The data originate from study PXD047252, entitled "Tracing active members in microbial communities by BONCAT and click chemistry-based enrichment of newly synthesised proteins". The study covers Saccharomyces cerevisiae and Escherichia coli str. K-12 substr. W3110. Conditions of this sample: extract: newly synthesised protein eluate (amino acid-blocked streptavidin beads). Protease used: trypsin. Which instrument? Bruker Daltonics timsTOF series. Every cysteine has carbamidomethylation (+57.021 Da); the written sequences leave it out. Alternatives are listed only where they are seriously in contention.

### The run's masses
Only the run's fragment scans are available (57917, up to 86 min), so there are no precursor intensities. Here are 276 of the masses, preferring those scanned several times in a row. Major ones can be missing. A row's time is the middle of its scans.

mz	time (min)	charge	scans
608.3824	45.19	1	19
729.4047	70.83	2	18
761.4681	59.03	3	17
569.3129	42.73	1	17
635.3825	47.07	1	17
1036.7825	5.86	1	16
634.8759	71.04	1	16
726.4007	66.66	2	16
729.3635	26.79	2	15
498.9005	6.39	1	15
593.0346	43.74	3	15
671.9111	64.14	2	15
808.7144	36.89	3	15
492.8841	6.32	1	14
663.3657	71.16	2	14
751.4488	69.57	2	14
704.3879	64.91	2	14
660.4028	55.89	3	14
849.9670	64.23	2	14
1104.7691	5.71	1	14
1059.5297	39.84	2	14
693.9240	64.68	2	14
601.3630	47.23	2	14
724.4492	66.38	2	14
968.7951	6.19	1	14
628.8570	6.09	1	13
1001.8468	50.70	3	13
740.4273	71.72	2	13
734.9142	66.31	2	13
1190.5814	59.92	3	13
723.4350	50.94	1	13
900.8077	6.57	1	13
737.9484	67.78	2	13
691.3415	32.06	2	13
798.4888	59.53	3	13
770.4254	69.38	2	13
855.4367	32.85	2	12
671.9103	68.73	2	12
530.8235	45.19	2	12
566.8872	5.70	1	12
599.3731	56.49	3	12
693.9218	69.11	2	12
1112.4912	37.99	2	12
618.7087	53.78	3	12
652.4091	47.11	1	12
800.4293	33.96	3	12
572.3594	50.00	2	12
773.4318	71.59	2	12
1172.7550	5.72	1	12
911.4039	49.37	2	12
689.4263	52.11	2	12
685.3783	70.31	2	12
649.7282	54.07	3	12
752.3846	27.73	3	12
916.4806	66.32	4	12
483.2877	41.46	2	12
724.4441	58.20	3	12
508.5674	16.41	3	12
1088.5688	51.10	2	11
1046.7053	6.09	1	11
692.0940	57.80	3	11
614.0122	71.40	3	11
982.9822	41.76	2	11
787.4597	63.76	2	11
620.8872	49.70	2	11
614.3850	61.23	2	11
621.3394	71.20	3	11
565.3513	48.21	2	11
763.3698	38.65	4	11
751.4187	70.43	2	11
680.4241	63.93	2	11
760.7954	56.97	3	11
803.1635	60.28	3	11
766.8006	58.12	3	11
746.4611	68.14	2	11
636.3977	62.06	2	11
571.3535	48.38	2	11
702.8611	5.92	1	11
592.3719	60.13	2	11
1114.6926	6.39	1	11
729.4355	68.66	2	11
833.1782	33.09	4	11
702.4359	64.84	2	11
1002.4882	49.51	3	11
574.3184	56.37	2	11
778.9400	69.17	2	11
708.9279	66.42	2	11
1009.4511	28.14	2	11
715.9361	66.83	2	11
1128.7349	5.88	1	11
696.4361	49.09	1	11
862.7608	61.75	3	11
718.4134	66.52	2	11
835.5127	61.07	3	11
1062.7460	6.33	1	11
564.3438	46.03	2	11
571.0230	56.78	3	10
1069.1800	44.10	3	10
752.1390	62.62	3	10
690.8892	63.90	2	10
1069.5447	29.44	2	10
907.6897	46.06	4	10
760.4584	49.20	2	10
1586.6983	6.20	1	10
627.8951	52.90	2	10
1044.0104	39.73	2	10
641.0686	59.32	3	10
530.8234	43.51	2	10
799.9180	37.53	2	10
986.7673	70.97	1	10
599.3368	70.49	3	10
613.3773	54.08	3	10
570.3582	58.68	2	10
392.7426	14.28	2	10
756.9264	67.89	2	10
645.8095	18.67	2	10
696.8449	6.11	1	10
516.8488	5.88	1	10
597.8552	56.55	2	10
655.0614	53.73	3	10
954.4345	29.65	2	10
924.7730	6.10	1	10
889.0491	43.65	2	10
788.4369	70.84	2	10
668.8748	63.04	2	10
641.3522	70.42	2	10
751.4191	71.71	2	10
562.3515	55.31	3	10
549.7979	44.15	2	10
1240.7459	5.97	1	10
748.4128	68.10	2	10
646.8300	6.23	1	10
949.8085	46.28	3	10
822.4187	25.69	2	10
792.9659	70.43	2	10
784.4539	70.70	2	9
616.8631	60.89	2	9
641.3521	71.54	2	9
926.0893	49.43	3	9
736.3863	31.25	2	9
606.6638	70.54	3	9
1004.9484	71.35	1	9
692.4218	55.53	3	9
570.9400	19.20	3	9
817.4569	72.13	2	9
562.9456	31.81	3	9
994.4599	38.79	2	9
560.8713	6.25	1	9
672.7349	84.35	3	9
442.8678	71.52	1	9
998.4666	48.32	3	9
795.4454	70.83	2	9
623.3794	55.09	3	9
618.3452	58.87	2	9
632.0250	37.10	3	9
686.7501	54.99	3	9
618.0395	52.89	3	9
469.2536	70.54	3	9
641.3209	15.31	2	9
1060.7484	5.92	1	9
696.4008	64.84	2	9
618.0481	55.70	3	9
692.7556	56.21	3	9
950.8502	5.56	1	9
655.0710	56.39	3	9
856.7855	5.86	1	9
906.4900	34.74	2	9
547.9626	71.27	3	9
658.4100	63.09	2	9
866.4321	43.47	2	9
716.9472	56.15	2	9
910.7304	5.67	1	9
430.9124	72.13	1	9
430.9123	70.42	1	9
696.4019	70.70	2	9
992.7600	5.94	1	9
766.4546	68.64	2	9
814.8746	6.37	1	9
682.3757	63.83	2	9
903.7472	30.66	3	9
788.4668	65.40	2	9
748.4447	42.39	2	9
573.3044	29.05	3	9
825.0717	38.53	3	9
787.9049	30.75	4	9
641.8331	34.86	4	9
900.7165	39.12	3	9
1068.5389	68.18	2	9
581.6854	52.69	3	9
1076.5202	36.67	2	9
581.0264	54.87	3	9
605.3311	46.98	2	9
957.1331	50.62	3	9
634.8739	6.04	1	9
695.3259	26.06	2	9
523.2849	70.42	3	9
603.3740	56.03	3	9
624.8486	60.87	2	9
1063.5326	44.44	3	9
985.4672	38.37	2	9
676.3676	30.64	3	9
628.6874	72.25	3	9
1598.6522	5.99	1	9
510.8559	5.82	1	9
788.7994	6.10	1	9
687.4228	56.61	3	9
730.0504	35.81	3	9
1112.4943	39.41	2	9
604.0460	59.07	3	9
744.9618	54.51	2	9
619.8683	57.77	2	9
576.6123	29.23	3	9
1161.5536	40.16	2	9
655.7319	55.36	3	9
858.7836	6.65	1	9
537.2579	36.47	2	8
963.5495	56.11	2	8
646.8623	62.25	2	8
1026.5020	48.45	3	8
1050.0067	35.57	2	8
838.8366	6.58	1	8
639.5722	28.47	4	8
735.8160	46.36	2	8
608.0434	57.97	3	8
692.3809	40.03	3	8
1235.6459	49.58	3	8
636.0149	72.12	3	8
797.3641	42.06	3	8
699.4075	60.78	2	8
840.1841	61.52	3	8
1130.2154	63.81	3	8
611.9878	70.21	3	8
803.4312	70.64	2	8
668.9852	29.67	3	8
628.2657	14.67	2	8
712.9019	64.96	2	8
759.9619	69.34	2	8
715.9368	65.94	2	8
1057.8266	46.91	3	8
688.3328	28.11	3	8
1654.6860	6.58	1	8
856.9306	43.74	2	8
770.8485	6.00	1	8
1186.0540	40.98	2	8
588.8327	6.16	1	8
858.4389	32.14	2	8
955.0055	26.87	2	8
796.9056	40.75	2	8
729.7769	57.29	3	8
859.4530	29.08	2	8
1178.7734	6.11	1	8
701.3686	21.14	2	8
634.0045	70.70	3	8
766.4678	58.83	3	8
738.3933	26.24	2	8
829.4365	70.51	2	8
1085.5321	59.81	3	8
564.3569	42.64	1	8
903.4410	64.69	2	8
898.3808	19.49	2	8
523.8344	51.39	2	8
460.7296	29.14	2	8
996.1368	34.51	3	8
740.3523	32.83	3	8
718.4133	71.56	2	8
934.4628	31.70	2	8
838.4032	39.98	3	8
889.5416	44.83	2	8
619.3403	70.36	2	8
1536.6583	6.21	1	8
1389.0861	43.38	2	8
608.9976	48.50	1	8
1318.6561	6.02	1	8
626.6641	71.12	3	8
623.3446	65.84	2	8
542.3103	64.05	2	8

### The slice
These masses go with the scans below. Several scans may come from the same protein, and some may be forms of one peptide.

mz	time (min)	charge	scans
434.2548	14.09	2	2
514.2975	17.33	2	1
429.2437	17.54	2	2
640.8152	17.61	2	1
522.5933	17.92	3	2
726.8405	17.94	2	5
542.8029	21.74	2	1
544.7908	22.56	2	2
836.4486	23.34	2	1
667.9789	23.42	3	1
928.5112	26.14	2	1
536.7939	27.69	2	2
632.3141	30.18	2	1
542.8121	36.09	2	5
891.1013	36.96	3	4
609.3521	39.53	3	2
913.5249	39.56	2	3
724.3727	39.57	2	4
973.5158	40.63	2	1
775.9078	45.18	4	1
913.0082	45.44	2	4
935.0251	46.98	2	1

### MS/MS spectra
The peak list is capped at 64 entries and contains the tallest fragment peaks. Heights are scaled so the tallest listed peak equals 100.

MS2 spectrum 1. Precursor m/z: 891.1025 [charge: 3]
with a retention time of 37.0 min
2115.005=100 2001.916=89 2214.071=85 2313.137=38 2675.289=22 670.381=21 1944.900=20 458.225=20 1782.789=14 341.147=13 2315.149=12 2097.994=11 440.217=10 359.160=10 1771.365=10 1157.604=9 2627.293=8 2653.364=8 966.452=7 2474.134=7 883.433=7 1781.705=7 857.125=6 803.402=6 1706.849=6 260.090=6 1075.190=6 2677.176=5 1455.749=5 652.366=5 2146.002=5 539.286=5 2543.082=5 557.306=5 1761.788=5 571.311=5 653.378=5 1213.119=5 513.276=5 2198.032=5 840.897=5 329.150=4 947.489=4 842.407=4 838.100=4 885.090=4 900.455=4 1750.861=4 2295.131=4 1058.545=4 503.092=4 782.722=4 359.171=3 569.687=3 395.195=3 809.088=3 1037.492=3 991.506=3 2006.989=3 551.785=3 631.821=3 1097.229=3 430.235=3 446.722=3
Assignments: y7 = 803.402; y8 +Y = 966.452; y9 +A = 1037.492; y15++ = 840.897; y17 +YT = 1944.900; y18 +G = 2001.916; y19 +L = 2115.005; y20 +V = 2214.071; y21 +V = 2313.137; b3 +DGS = 260.090; b4 +V = 359.160; b5 +V = 458.225; b7 +VL = 670.381; b10 +GYT = 991.506; b12++ +DR = 631.821; y19-NH3 = 2097.994; y21-H2O = 2295.131; b4-H2O = 341.147; b5-H2O = 440.217; b6-H2O = 539.286; b7-H2O = 652.366; parent-H2O+++ = 885.090
Possible sequences:
  DGSVVVLGYTDRIGSDAYNQGLSER (prob. 90%)
Protein: Outer membrane protein A (ompA, P0A911)

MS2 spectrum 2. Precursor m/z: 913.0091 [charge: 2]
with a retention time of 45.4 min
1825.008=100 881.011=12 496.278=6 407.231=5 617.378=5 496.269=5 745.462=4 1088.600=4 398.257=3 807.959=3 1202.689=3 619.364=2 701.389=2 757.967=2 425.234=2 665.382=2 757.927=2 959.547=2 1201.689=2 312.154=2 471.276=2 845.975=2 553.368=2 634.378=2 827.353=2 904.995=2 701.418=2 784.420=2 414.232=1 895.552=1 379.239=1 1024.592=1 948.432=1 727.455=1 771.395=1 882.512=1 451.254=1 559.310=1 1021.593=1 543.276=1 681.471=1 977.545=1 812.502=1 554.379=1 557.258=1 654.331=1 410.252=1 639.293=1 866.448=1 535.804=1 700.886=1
Assignments: y3 +LM[+15.9949]K = 407.231; y5 +PL = 617.378; y6 +K = 745.462; y8 +DV = 959.547; y9 +E = 1088.600; y10 +L = 1201.689; y11++ +Q = 665.382; y12++ +A = 700.886; y14++ +TI = 807.959; b3 +[-17.0265]-QVT = 312.154; b4 +I = 425.234; b5 +A = 496.278; b8 +QLE = 866.448; y5-CH4SO = 553.368; y8-H2O++ = 471.276; y9-H2O++ = 535.804; b13-NH3++ = 701.389; b14-NH3++ = 757.927; parent-CH4SO++ = 881.011; parent = 1825.008; internal TIAQ = 414.232; y10 M+1 = 1202.689
Possible sequences:
  [-17.0265]-QVTIAQLEDVKPLLM[+15.9949]K (prob. 99%)
Protein: High-affinity zinc uptake system protein ZnuA (znuA, P39172)

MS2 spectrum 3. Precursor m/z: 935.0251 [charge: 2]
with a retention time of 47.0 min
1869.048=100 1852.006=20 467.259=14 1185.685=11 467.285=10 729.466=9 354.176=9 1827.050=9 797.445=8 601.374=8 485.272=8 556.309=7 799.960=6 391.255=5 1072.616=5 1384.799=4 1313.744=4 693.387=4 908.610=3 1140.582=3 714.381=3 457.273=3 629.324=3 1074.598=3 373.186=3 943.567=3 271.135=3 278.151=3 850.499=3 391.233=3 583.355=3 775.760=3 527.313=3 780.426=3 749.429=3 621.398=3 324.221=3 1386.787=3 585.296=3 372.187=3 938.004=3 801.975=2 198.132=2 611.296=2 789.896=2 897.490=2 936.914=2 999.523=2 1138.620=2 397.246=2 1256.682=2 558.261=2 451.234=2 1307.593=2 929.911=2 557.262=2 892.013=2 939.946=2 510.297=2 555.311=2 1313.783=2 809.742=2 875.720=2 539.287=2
Assignments: y2 +MK = 278.151; y3 +L = 391.233; y5 +PL = 601.374; y6 +K = 729.466; y8 +DV = 943.567; y9 +E = 1072.616; y10 +L = 1185.685; y11 +Q = 1313.744; y12 +A = 1384.799; y13++ +I = 749.429; y14++ +T = 799.960; b2 +[+43.0058]-QV = 271.135; b3 +T = 372.187; b4 +I = 485.272; b5 +A = 556.309; b7 +QL = 797.445; b10 +EDV = 1140.582; b3-H2O = 354.176; b4-H2O = 467.259; b5-NH3 = 539.287; b7-NH3 = 780.426; a4 = 457.273; parent = 1869.048
Possible sequences:
  [+43.0058]-QVTIAQLEDVKPLLMK (prob. 90%)
Protein: High-affinity zinc uptake system protein ZnuA (znuA, P39172)

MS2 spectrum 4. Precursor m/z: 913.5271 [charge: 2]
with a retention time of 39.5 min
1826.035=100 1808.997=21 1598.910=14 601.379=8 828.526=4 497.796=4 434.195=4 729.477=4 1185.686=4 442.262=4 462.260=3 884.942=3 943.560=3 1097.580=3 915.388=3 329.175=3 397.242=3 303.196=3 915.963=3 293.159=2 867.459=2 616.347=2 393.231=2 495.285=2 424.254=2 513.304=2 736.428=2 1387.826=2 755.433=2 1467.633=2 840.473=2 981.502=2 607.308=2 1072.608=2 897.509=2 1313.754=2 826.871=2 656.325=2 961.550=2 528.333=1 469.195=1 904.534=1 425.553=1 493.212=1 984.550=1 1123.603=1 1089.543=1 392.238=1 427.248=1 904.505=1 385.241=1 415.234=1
Against scan 3, the neutral mass is about 43.00 Da lighter. Recurring here: scan 3's y5, y6, y8, y9, y10 and y11. Shifted by that mass: scan 3's b5 to 513.304, b10 to 1097.580.
Assignments: y5 = 601.379; y6 +K = 729.477; y7 +V = 828.526; y8 +D = 943.560; y9 +E = 1072.608; y10 +L = 1185.686; y11 +Q = 1313.754; y14 +TIA = 1598.910; b4 = 442.262; b5 +A = 513.304; b10 = 1097.580; b15++ = 840.473; b4-H2O = 424.254; b5-H2O = 495.285; b7-H2O = 736.428; b9-NH3 = 981.502; parent-H2O++ = 904.534; parent = 1826.035; internal VTIA = 385.241
Possible sequences:
  QVTIAQLEDVKPLLMK (prob. 99%)
Protein: High-affinity zinc uptake system protein ZnuA (znuA, P39172)

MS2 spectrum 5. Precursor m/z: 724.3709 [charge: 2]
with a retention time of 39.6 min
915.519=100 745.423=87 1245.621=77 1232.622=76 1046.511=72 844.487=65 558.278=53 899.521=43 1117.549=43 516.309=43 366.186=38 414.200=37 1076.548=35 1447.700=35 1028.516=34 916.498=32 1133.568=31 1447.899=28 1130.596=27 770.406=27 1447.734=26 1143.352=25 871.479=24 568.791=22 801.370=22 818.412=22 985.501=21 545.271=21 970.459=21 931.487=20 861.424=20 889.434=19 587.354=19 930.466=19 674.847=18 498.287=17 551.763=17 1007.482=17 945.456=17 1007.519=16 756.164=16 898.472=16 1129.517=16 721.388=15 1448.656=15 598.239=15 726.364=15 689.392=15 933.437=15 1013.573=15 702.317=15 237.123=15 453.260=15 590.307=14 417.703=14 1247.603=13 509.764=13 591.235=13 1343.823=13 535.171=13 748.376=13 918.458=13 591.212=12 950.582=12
Assignments: b4 = 414.200; b7 +LKD = 770.406; b9 +FE = 1046.511; b10 +A = 1117.549; b11 +Q = 1245.621; y10-H2O = 1130.596; b9-H2O = 1028.516
Possible sequences:
  LDANLKDFEAQLA (prob. 65%)
Protein: High-affinity zinc uptake system protein ZnuA (znuA, P39172), if the peptide is right

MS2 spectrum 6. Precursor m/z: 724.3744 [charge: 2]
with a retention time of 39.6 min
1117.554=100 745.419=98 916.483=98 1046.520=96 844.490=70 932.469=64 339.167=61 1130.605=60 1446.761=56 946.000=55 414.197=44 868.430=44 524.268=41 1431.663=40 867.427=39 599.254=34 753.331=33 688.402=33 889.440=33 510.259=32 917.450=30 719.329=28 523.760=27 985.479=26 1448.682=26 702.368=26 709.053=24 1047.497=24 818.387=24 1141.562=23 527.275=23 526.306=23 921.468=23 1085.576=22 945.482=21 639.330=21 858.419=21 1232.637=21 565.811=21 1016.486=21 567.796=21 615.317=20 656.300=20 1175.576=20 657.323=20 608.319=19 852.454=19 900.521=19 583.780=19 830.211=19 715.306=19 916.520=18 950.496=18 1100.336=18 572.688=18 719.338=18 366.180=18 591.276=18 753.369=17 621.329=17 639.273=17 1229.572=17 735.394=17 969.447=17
Assignments: y8 = 921.468; b4 = 414.197; b5 +L = 527.275; b9 = 1046.520; b9++ = 523.760; b10 +A = 1117.554; b5-NH3 = 510.259; b7-NH3 = 753.369
Possible sequences:
  LDANLKDFEAQLA (prob. 55%)
Protein: High-affinity zinc uptake system protein ZnuA (znuA, P39172), if the peptide is right

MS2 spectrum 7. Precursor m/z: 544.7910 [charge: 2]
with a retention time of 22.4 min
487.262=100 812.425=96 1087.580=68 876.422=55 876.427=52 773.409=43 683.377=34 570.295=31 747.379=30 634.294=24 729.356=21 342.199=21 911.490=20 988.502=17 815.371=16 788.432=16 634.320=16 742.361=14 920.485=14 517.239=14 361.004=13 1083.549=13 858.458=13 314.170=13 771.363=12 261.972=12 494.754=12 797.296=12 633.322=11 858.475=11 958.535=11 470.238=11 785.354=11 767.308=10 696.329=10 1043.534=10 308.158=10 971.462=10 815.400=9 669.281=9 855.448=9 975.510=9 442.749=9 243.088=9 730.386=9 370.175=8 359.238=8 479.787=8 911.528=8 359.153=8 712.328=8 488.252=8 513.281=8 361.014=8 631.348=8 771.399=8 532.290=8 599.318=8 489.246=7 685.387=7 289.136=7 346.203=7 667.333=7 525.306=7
Assignments: y4 = 487.262; y5 +M[+15.9949] = 634.294; y6 +L = 747.379; y7 +E = 876.422; y8++ +V = 488.252; b3 +LVE = 342.199; y4-NH3 = 470.238; y5-CH4SO = 570.295; y6-CH4SO = 683.377; y7-CH4SO = 812.425; y8-CH4SO = 911.490
Possible sequences:
  LVELM[+15.9949]PQSR (prob. 99%)
Protein: High-affinity zinc uptake system protein ZnuA (znuA, P39172)

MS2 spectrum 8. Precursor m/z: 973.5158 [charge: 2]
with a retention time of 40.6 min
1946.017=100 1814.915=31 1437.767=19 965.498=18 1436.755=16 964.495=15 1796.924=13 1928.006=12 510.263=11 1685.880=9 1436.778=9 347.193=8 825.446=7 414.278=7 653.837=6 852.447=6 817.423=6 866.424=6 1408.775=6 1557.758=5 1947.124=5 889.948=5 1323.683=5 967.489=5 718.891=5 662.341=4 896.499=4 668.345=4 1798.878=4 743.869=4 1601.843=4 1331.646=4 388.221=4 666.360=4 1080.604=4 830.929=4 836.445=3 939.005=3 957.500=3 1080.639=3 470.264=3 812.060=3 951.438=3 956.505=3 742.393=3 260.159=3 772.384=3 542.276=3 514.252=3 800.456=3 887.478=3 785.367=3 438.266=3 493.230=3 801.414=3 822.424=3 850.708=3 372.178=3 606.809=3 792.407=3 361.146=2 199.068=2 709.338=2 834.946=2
Assignments: y2 +QL = 260.159; y3 +S = 347.193; y4 +Y = 510.263; y7 +DQL = 866.424; y15++ = 830.929; y16++ +L = 887.478; b4 = 414.278; b8 = 825.446; b9 +A = 896.499; b11 +AL = 1080.604; b13 +DQ = 1323.683; b13++ = 662.341; b14 +L = 1436.778; b14++ = 718.891; b17 +YSQ = 1814.915; y4-NH3 = 493.230; y15-NH3++ = 822.424; b13-NH3++ = 653.837; b16-H2O++ = 834.946; b17-H2O = 1796.924; a14 = 1408.775; parent-H2O++ = 964.495; parent = 1946.017; internal LDQL = 470.264
Possible sequences:
  ATLKPEGQAALDQLYSQL (prob. 99%)
Protein: Outer membrane protein A (ompA, P0A911)

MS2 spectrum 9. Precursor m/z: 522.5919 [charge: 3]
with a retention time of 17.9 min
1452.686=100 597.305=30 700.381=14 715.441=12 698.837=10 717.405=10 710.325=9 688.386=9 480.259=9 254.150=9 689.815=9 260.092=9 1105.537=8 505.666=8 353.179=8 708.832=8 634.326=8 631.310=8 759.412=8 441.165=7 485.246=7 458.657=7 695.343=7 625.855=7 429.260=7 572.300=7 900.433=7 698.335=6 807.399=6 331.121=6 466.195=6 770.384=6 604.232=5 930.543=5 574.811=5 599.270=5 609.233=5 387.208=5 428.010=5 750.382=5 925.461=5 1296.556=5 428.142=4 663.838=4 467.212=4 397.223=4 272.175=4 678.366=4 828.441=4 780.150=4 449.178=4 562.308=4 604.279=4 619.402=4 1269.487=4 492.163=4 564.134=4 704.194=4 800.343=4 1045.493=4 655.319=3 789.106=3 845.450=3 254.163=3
Assignments: y6 = 717.405; y7 +Q = 845.450; y8++ +N = 480.259; y10++ +AY = 597.305; y12++ +SD = 698.335; y13 +G = 1452.686; y6-NH3 = 700.381; y7-NH3 = 828.441; y9-NH3 = 1105.537; y12-NH3++ = 689.815; y12++ M+1 = 698.837
Possible sequences:
  IGSDAYNQGLSERR (prob. 90%)
Protein: Outer membrane protein A (ompA, P0A911)

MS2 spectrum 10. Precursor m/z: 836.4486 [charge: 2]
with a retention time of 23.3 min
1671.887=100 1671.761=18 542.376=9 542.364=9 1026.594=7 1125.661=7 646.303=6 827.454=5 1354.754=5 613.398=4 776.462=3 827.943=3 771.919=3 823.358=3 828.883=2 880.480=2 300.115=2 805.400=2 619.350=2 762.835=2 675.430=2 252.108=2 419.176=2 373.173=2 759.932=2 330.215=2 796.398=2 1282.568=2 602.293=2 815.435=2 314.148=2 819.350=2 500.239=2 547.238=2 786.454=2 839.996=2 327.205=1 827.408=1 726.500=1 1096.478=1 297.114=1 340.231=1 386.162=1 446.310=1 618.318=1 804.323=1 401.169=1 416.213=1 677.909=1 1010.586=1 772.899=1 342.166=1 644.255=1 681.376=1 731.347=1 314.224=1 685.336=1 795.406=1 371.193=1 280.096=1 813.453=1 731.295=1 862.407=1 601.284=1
Assignments: y5 = 542.364; y6 +A = 613.398; y10 = 1026.594; y11 +V = 1125.661; y13 +TQ = 1354.754; b4 = 419.176; b5 +Q = 547.238; b6 +V = 646.303; b3-H2O = 300.115; b4-H2O = 401.169; parent-NH3++ = 827.943; parent = 1671.887
Possible sequences:
  STETQVGNELAPLKGK (prob. 90%)
Protein: High-affinity zinc uptake system protein ZnuA (znuA, P39172)

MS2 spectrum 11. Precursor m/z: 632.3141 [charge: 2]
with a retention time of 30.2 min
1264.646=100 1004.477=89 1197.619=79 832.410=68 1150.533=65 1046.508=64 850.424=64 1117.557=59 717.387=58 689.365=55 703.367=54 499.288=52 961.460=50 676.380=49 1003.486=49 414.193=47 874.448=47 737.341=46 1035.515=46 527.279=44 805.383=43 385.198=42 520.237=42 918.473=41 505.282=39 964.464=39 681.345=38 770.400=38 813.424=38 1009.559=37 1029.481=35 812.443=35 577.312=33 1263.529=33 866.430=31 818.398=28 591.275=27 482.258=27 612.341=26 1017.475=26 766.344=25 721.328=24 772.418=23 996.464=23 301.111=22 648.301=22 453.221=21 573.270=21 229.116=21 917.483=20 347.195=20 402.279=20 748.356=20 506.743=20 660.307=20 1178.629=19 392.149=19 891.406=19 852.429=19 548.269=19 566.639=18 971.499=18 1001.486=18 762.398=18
Assignments: y6 = 737.341; y7 +L = 850.424; y8 +N = 964.464; y9 +A = 1035.515; y10 +D = 1150.533; b2 +LD = 229.116; b4 +AN = 414.193; b5 +L = 527.279; b7 +KD = 770.400; b8 +F = 917.483; b9 +E = 1046.508; b10 +A = 1117.557; y7-H2O = 832.410; y9-H2O = 1017.475; b9-NH3 = 1029.481; internal DAN = 301.111; internal KDFE = 520.237
Possible sequences:
  LDANLKDFEAQ (prob. 99%)
Protein: High-affinity zinc uptake system protein ZnuA (znuA, P39172)

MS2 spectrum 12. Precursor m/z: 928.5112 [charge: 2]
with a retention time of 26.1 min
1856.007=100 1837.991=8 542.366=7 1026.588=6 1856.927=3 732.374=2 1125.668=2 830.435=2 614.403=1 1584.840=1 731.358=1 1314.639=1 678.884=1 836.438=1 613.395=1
Against scan 10, the neutral mass is about 184.13 Da heavier. Recurring here: that scan's y5, y6, y10 and y11. Moved by the same mass: that scan's b5 to 731.358 (b7 here), b6 to 830.435 (b8 here).
Assignments: y5 = 542.366; y6 +A = 613.395; y10 = 1026.588; y11 +V = 1125.668; y15 = 1584.840; y16++ +S = 836.438; b7 = 731.358; b8 +V = 830.435; b13 = 1314.639; parent = 1856.007
Possible sequences:
  LASTETQVGNELAPLKGK (prob. 90%)
Protein: High-affinity zinc uptake system protein ZnuA (znuA, P39172)

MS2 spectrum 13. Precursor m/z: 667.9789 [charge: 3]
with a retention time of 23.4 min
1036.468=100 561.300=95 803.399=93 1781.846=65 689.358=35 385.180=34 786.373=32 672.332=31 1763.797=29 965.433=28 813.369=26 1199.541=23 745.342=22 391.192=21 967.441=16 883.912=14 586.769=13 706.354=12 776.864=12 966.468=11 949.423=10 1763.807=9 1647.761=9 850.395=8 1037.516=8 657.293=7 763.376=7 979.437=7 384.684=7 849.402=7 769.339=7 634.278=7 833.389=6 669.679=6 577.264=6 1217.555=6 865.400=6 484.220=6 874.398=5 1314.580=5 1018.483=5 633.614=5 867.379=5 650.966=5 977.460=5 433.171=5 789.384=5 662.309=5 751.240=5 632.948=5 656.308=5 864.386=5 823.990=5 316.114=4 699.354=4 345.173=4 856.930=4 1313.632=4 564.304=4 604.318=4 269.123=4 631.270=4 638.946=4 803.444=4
Assignments: y3 +SER = 391.192; y5 +GL = 561.300; y6 +Q = 689.358; y7 +N = 803.399; y8 +Y = 966.468; y9 +A = 1037.516; y16 = 1781.846; b6 = 706.354; b7 +G = 763.376; b8 +S = 850.395; b9 +D = 965.433; b10 +A = 1036.468; b11 +Y = 1199.541; b12++ +N = 657.293; y6-NH3 = 672.332; y7-NH3 = 786.373; b6-NH3++ = 345.173; b8-NH3 = 833.389; parent-NH3+++ = 662.309
Possible sequences:
  GYTDRIGSDAYNQGLSER (prob. 99%)
Protein: Outer membrane protein A (ompA, P0A911)

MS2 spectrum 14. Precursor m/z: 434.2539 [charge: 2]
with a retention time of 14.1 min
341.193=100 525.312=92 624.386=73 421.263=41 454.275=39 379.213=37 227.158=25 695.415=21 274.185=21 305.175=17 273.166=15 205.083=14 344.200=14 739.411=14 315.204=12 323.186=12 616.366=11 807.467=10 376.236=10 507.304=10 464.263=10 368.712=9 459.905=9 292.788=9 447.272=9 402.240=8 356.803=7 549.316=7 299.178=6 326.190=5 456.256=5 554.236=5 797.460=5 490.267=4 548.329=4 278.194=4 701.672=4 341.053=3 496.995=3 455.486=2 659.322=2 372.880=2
Assignments: y3 +HGK = 341.193; y4 +I = 454.275; y5 +A = 525.312; y6 +V = 624.386; y7 +A = 695.415
Possible sequences:
  ATAVAIHGK (prob. 99%)
Protein: High-affinity zinc uptake system protein ZnuA (znuA, P39172)

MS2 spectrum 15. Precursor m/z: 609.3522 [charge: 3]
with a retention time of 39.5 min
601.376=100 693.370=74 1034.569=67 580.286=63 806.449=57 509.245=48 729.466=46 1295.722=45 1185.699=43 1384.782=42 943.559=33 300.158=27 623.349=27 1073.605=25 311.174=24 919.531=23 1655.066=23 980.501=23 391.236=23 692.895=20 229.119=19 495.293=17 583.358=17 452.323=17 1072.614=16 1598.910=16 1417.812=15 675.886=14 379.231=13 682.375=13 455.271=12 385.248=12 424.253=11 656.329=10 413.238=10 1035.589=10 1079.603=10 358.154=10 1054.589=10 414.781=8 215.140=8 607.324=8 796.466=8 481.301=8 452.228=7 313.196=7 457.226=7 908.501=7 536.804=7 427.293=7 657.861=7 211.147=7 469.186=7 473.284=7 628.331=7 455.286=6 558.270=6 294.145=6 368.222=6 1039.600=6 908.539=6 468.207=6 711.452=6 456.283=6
The same neutral mass as scan 4, in a different charge state and at about the same time. Recurring here: scan 4's y5, y6, y8, y9, y10 and y14.
Assignments: y3 +LMK = 391.236; y5 +PL = 601.376; y6 +K = 729.466; y8 +DV = 943.559; y9 +E = 1072.614; y9++ = 536.804; y10 +L = 1185.699; y12 +AQ = 1384.782; y12++ = 692.895; y14 +TI = 1598.910; y9-H2O = 1054.589; y11-H2O = 1295.722; b3-H2O = 311.174; b4-H2O = 424.253; b5-H2O = 495.293; b6-H2O = 623.349; b9-H2O = 980.501; b13-H2O = 1417.812; internal TI = 215.140; internal KPLL = 452.323; internal PLLM = 455.271; internal LEDV = 457.226
Possible sequences:
  QVTIAQLEDVKPLLMK (prob. 99%)
Protein: High-affinity zinc uptake system protein ZnuA (znuA, P39172)

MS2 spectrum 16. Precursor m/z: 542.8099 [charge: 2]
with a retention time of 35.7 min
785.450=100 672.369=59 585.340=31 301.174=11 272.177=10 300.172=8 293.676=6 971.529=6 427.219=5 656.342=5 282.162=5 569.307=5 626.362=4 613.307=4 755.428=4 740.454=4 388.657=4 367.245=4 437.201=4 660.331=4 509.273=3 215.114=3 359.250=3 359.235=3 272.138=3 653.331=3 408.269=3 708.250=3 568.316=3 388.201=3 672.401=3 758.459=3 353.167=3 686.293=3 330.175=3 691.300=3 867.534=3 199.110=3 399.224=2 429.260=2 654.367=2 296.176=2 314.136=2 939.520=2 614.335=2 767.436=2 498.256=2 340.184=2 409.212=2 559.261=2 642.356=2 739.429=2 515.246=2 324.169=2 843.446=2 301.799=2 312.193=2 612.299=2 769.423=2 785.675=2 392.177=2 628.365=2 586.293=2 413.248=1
Assignments: y3 +IAR = 359.235; y5 +PE = 585.340; y6 +S = 672.369; y7 +L = 785.450; y8 +W = 971.529; b2 +LW = 300.172; b3 +L = 413.248; y5-NH3 = 568.316; y6-H2O = 654.367; y7-H2O = 767.436; b2-H2O = 282.162; a2 = 272.177; internal SPE = 314.136; internal PEI = 340.184; internal LSPE = 427.219
Possible sequences:
  LWLSPEIAR (prob. 99%)
Protein: High-affinity zinc uptake system protein ZnuA (znuA, P39172)

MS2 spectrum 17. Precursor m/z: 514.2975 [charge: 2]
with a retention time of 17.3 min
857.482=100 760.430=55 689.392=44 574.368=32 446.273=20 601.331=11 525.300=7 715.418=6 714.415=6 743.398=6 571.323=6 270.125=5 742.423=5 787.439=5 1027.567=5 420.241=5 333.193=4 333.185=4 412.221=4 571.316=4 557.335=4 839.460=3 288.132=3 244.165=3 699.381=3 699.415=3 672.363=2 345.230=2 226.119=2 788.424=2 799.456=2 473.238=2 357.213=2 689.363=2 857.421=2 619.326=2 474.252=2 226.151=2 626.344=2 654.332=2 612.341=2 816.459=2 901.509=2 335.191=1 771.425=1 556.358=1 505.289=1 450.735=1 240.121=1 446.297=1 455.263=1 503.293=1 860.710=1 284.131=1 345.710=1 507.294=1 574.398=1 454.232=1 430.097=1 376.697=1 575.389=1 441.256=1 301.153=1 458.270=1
Assignments: y3 +SAR = 333.185; y4 +I = 446.273; y5 +K = 574.368; y6 +D = 689.392; y7 +A = 760.430; y8 +P = 857.482; b5 = 454.232; y5-H2O = 556.358; y5-NH3 = 557.335; y6-NH3 = 672.363; y7-H2O = 742.423; y7-NH3 = 743.398; y8-H2O = 839.460; y8-H2O++ = 420.241; parent-H2O++ = 505.289; internal DKI = 357.213; internal PADK = 412.221; internal PADKI = 525.300
Possible sequences:
  GIPADKISAR (prob. 99%)
Protein: Outer membrane protein A (ompA, P0A911)

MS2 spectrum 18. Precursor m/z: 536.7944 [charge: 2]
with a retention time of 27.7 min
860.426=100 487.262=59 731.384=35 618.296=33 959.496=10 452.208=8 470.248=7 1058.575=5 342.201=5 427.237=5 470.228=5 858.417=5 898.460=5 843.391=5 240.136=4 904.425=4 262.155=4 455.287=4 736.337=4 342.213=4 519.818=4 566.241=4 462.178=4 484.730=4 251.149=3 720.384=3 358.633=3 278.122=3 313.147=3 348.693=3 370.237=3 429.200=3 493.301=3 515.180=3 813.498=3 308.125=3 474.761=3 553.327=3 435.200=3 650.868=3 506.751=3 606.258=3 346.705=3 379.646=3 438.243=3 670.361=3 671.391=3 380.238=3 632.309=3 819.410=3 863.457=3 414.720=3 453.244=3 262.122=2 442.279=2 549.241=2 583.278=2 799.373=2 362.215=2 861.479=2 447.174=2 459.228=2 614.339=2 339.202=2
Relative to scan 7, this peptide measures about 15.99 Da lighter. The peaks in common include scan 7's b3 and y4. Shifted by that mass: that scan's y5 to 618.296, y6 to 731.384, y7 to 860.426.
Assignments: y4 = 487.262; y5 +M = 618.296; y6 +L = 731.384; y7 +E = 860.426; y8 +V = 959.496; b3 +LVE = 342.201; b4 +L = 455.287; b8 = 898.460; y4-NH3 = 470.228; y7-NH3 = 843.391
Possible sequences:
  LVELMPQSR (prob. 99%)
Protein: High-affinity zinc uptake system protein ZnuA (znuA, P39172)

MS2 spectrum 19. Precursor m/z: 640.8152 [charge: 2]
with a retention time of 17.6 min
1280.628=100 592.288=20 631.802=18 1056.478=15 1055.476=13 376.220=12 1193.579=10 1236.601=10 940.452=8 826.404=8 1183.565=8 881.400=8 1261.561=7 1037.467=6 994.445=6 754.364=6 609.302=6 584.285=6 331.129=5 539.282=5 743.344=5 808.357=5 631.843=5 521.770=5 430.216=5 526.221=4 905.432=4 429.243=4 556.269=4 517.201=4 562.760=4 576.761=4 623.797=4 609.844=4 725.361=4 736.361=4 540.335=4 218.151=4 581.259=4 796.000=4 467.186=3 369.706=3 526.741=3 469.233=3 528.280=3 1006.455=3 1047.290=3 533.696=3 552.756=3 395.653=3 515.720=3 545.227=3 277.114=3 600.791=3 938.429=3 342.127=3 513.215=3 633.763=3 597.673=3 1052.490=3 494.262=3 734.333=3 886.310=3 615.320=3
Assignments: y2 +AK = 218.151; y4 +TG = 376.220; y5 +Y = 539.282; y6 +W = 725.361; y7 +T = 826.404; y8 +N = 940.452; y9 +D = 1055.476; y10 +K = 1183.565; y10++ = 592.288; b5 = 556.269; b7 +WY = 905.432; b8 +T = 1006.455; y9-H2O = 1037.467; a5 = 528.280; parent-H2O++ = 631.802; parent = 1280.628; internal DNTW = 517.201; y9 M+1 = 1056.478
Possible sequences:
  PKDNTWYTGAK (prob. 99%)
Protein: Outer membrane protein A (ompA, P0A911)

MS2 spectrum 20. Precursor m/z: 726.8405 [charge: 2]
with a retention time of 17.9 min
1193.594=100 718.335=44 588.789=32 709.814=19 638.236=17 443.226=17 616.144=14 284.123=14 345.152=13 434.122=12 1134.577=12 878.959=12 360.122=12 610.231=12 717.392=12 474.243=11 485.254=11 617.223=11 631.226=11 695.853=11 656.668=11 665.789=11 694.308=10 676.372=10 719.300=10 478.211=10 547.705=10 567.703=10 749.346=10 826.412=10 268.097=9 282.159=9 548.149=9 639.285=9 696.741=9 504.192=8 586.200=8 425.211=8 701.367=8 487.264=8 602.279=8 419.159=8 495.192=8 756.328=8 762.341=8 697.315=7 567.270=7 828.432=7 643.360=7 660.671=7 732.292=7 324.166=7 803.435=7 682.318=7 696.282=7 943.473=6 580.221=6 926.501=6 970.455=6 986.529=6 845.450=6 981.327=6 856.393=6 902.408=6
Assignments: y6 = 717.392; y7 +Q = 845.450; y10 +AYN = 1193.594; y5-NH3 = 643.360; y7-NH3 = 828.432; y10-NH3++ = 588.789; parent-NH3++ = 718.335
Possible sequences:
  GSDAYNQGLSERR (prob. 50%)
Protein: Outer membrane protein A (ompA, P0A911), if the peptide is right

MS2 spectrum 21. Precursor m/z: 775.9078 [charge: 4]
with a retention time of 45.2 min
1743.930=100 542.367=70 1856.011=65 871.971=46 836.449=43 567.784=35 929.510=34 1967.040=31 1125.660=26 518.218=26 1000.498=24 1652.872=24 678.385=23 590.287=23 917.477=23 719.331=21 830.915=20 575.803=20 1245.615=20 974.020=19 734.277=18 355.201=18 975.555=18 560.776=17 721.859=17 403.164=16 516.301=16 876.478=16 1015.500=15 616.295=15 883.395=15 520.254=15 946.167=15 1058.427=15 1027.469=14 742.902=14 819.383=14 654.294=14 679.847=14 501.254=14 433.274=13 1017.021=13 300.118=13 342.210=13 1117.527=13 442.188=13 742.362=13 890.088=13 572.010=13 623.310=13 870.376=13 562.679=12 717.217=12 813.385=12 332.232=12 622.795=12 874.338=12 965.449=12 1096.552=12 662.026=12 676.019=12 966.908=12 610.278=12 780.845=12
Compared with scan 12, this peptide measures about 1244.59 Da heavier. The peaks in common include scan 12's y5, y11 and y16++.
Assignments: y3 +KGK = 332.232; y5 +PL = 542.367; y11 = 1125.660; y16++ = 836.449; y17++ +A = 871.971; y18 +L = 1856.011; y19+++ +Q = 662.026; b8 = 917.477; b11 +EAQ = 1245.615; b11++ = 623.310; b12++ +L = 679.847; y19-NH3 = 1967.040
Possible sequences:
  LDANLKDFEAQLASTETQVGNELAPLKGK (prob. 90%)
Protein: High-affinity zinc uptake system protein ZnuA (znuA, P39172)

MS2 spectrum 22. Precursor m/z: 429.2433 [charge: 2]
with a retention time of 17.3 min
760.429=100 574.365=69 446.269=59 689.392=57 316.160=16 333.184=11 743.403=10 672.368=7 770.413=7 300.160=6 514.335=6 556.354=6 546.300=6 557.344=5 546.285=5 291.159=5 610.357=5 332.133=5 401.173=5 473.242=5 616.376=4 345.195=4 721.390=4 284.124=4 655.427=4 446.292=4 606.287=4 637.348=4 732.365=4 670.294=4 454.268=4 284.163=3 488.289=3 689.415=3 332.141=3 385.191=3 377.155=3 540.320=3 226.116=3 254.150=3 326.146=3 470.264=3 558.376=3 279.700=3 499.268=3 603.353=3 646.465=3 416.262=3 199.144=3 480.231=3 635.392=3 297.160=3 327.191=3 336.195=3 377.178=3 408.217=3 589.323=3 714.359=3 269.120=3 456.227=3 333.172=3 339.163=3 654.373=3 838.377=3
Relative to scan 17, the neutral mass is about 170.11 Da lighter. The peaks in common include scan 17's y3, y4, y5, y6 and y7. Moved by the same mass: scan 17's b5 to 284.124 (b3 here).
Assignments: y3 +SAR = 333.184; y4 +I = 446.269; y5 +K = 574.365; y6 +D = 689.392; y6++ = 345.195; y7 +A = 760.429; b3 +PAD = 284.124; y3-NH3 = 316.160; y5-H2O = 556.354; y5-NH3 = 557.344; y6-NH3 = 672.368; y6-H2O++ = 336.195; y7-NH3 = 743.403; b5-H2O++ = 254.150
Possible sequences:
  PADKISAR (prob. 99%)
Protein: Outer membrane protein A (ompA, P0A911)

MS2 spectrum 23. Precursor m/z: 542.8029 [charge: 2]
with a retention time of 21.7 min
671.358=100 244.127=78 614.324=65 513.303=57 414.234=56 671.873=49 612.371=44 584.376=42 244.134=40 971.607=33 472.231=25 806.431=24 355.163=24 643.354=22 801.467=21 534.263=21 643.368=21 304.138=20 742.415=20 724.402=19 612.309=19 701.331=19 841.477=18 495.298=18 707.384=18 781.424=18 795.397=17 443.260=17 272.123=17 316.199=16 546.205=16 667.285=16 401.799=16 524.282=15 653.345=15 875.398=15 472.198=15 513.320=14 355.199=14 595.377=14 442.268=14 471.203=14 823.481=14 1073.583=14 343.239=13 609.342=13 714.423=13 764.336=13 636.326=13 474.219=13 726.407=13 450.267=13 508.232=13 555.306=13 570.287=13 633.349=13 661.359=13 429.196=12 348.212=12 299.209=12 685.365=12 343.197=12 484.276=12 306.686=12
Assignments: y2 +PQ = 244.127; b3 +GIK = 299.209; b4 +D = 414.234; b5 +V = 513.303; b6 +V = 612.371; b6++ = 306.686; b8 +TQ = 841.477; y3-NH3 = 355.163; b7-H2O++ = 348.212; a6 = 584.376; internal KDV = 343.197; internal KDVV = 442.268
Possible sequences:
  GIKDVVTQPQ (prob. 98%)
Protein: Outer membrane protein A (ompA, P0A911)

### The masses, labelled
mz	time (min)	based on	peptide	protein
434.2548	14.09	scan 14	ATAVAIHGK	znuA
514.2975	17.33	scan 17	GIPADKISAR	ompA
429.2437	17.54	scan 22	PADKISAR	ompA
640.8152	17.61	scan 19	PKDNTWYTGAK	ompA
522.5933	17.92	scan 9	IGSDAYNQGLSERR	ompA
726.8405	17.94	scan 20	GSDAYNQGLSERR (uncertain)	ompA, if the peptide is right
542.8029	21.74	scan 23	GIKDVVTQPQ	ompA
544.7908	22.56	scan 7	LVELM[+15.9949]PQSR	znuA
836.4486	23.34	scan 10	STETQVGNELAPLKGK	znuA
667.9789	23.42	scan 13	GYTDRIGSDAYNQGLSER	ompA
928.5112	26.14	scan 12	LASTETQVGNELAPLKGK	znuA
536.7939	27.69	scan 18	LVELMPQSR	znuA
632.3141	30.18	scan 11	LDANLKDFEAQ	znuA
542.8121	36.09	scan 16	LWLSPEIAR	znuA
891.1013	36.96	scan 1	DGSVVVLGYTDRIGSDAYNQGLSER	ompA
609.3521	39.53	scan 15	QVTIAQLEDVKPLLMK	znuA
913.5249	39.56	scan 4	QVTIAQLEDVKPLLMK	znuA
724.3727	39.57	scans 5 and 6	LDANLKDFEAQLA (uncertain)	znuA, if the peptide is right
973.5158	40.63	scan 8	ATLKPEGQAALDQLYSQL	ompA
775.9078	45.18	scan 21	LDANLKDFEAQLASTETQVGNELAPLKGK	znuA
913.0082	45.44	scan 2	[-17.0265]-QVTIAQLEDVKPLLM[+15.9949]K	znuA
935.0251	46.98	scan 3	[+43.0058]-QVTIAQLEDVKPLLMK	znuA

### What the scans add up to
- Scans 1, 8, 9, 13, 17, 19, 22 and 23: 8 peptides of Outer membrane protein A (ompA, P0A911). These scans cover residues 23-33, 228-245, 252-277, 289-298 and 336-345 of its 346 residues. Scan 20 may belong here too.
- Scans 2, 3, 4, 7, 10, 11, 12, 14, 15, 16, 18 and 21: 8 peptides of High-affinity zinc uptake system protein ZnuA (znuA, P39172). These scans cover residues 101-116, 144-170 and 173-201 of its 310 residues. Scans 5 and 6 may belong here too.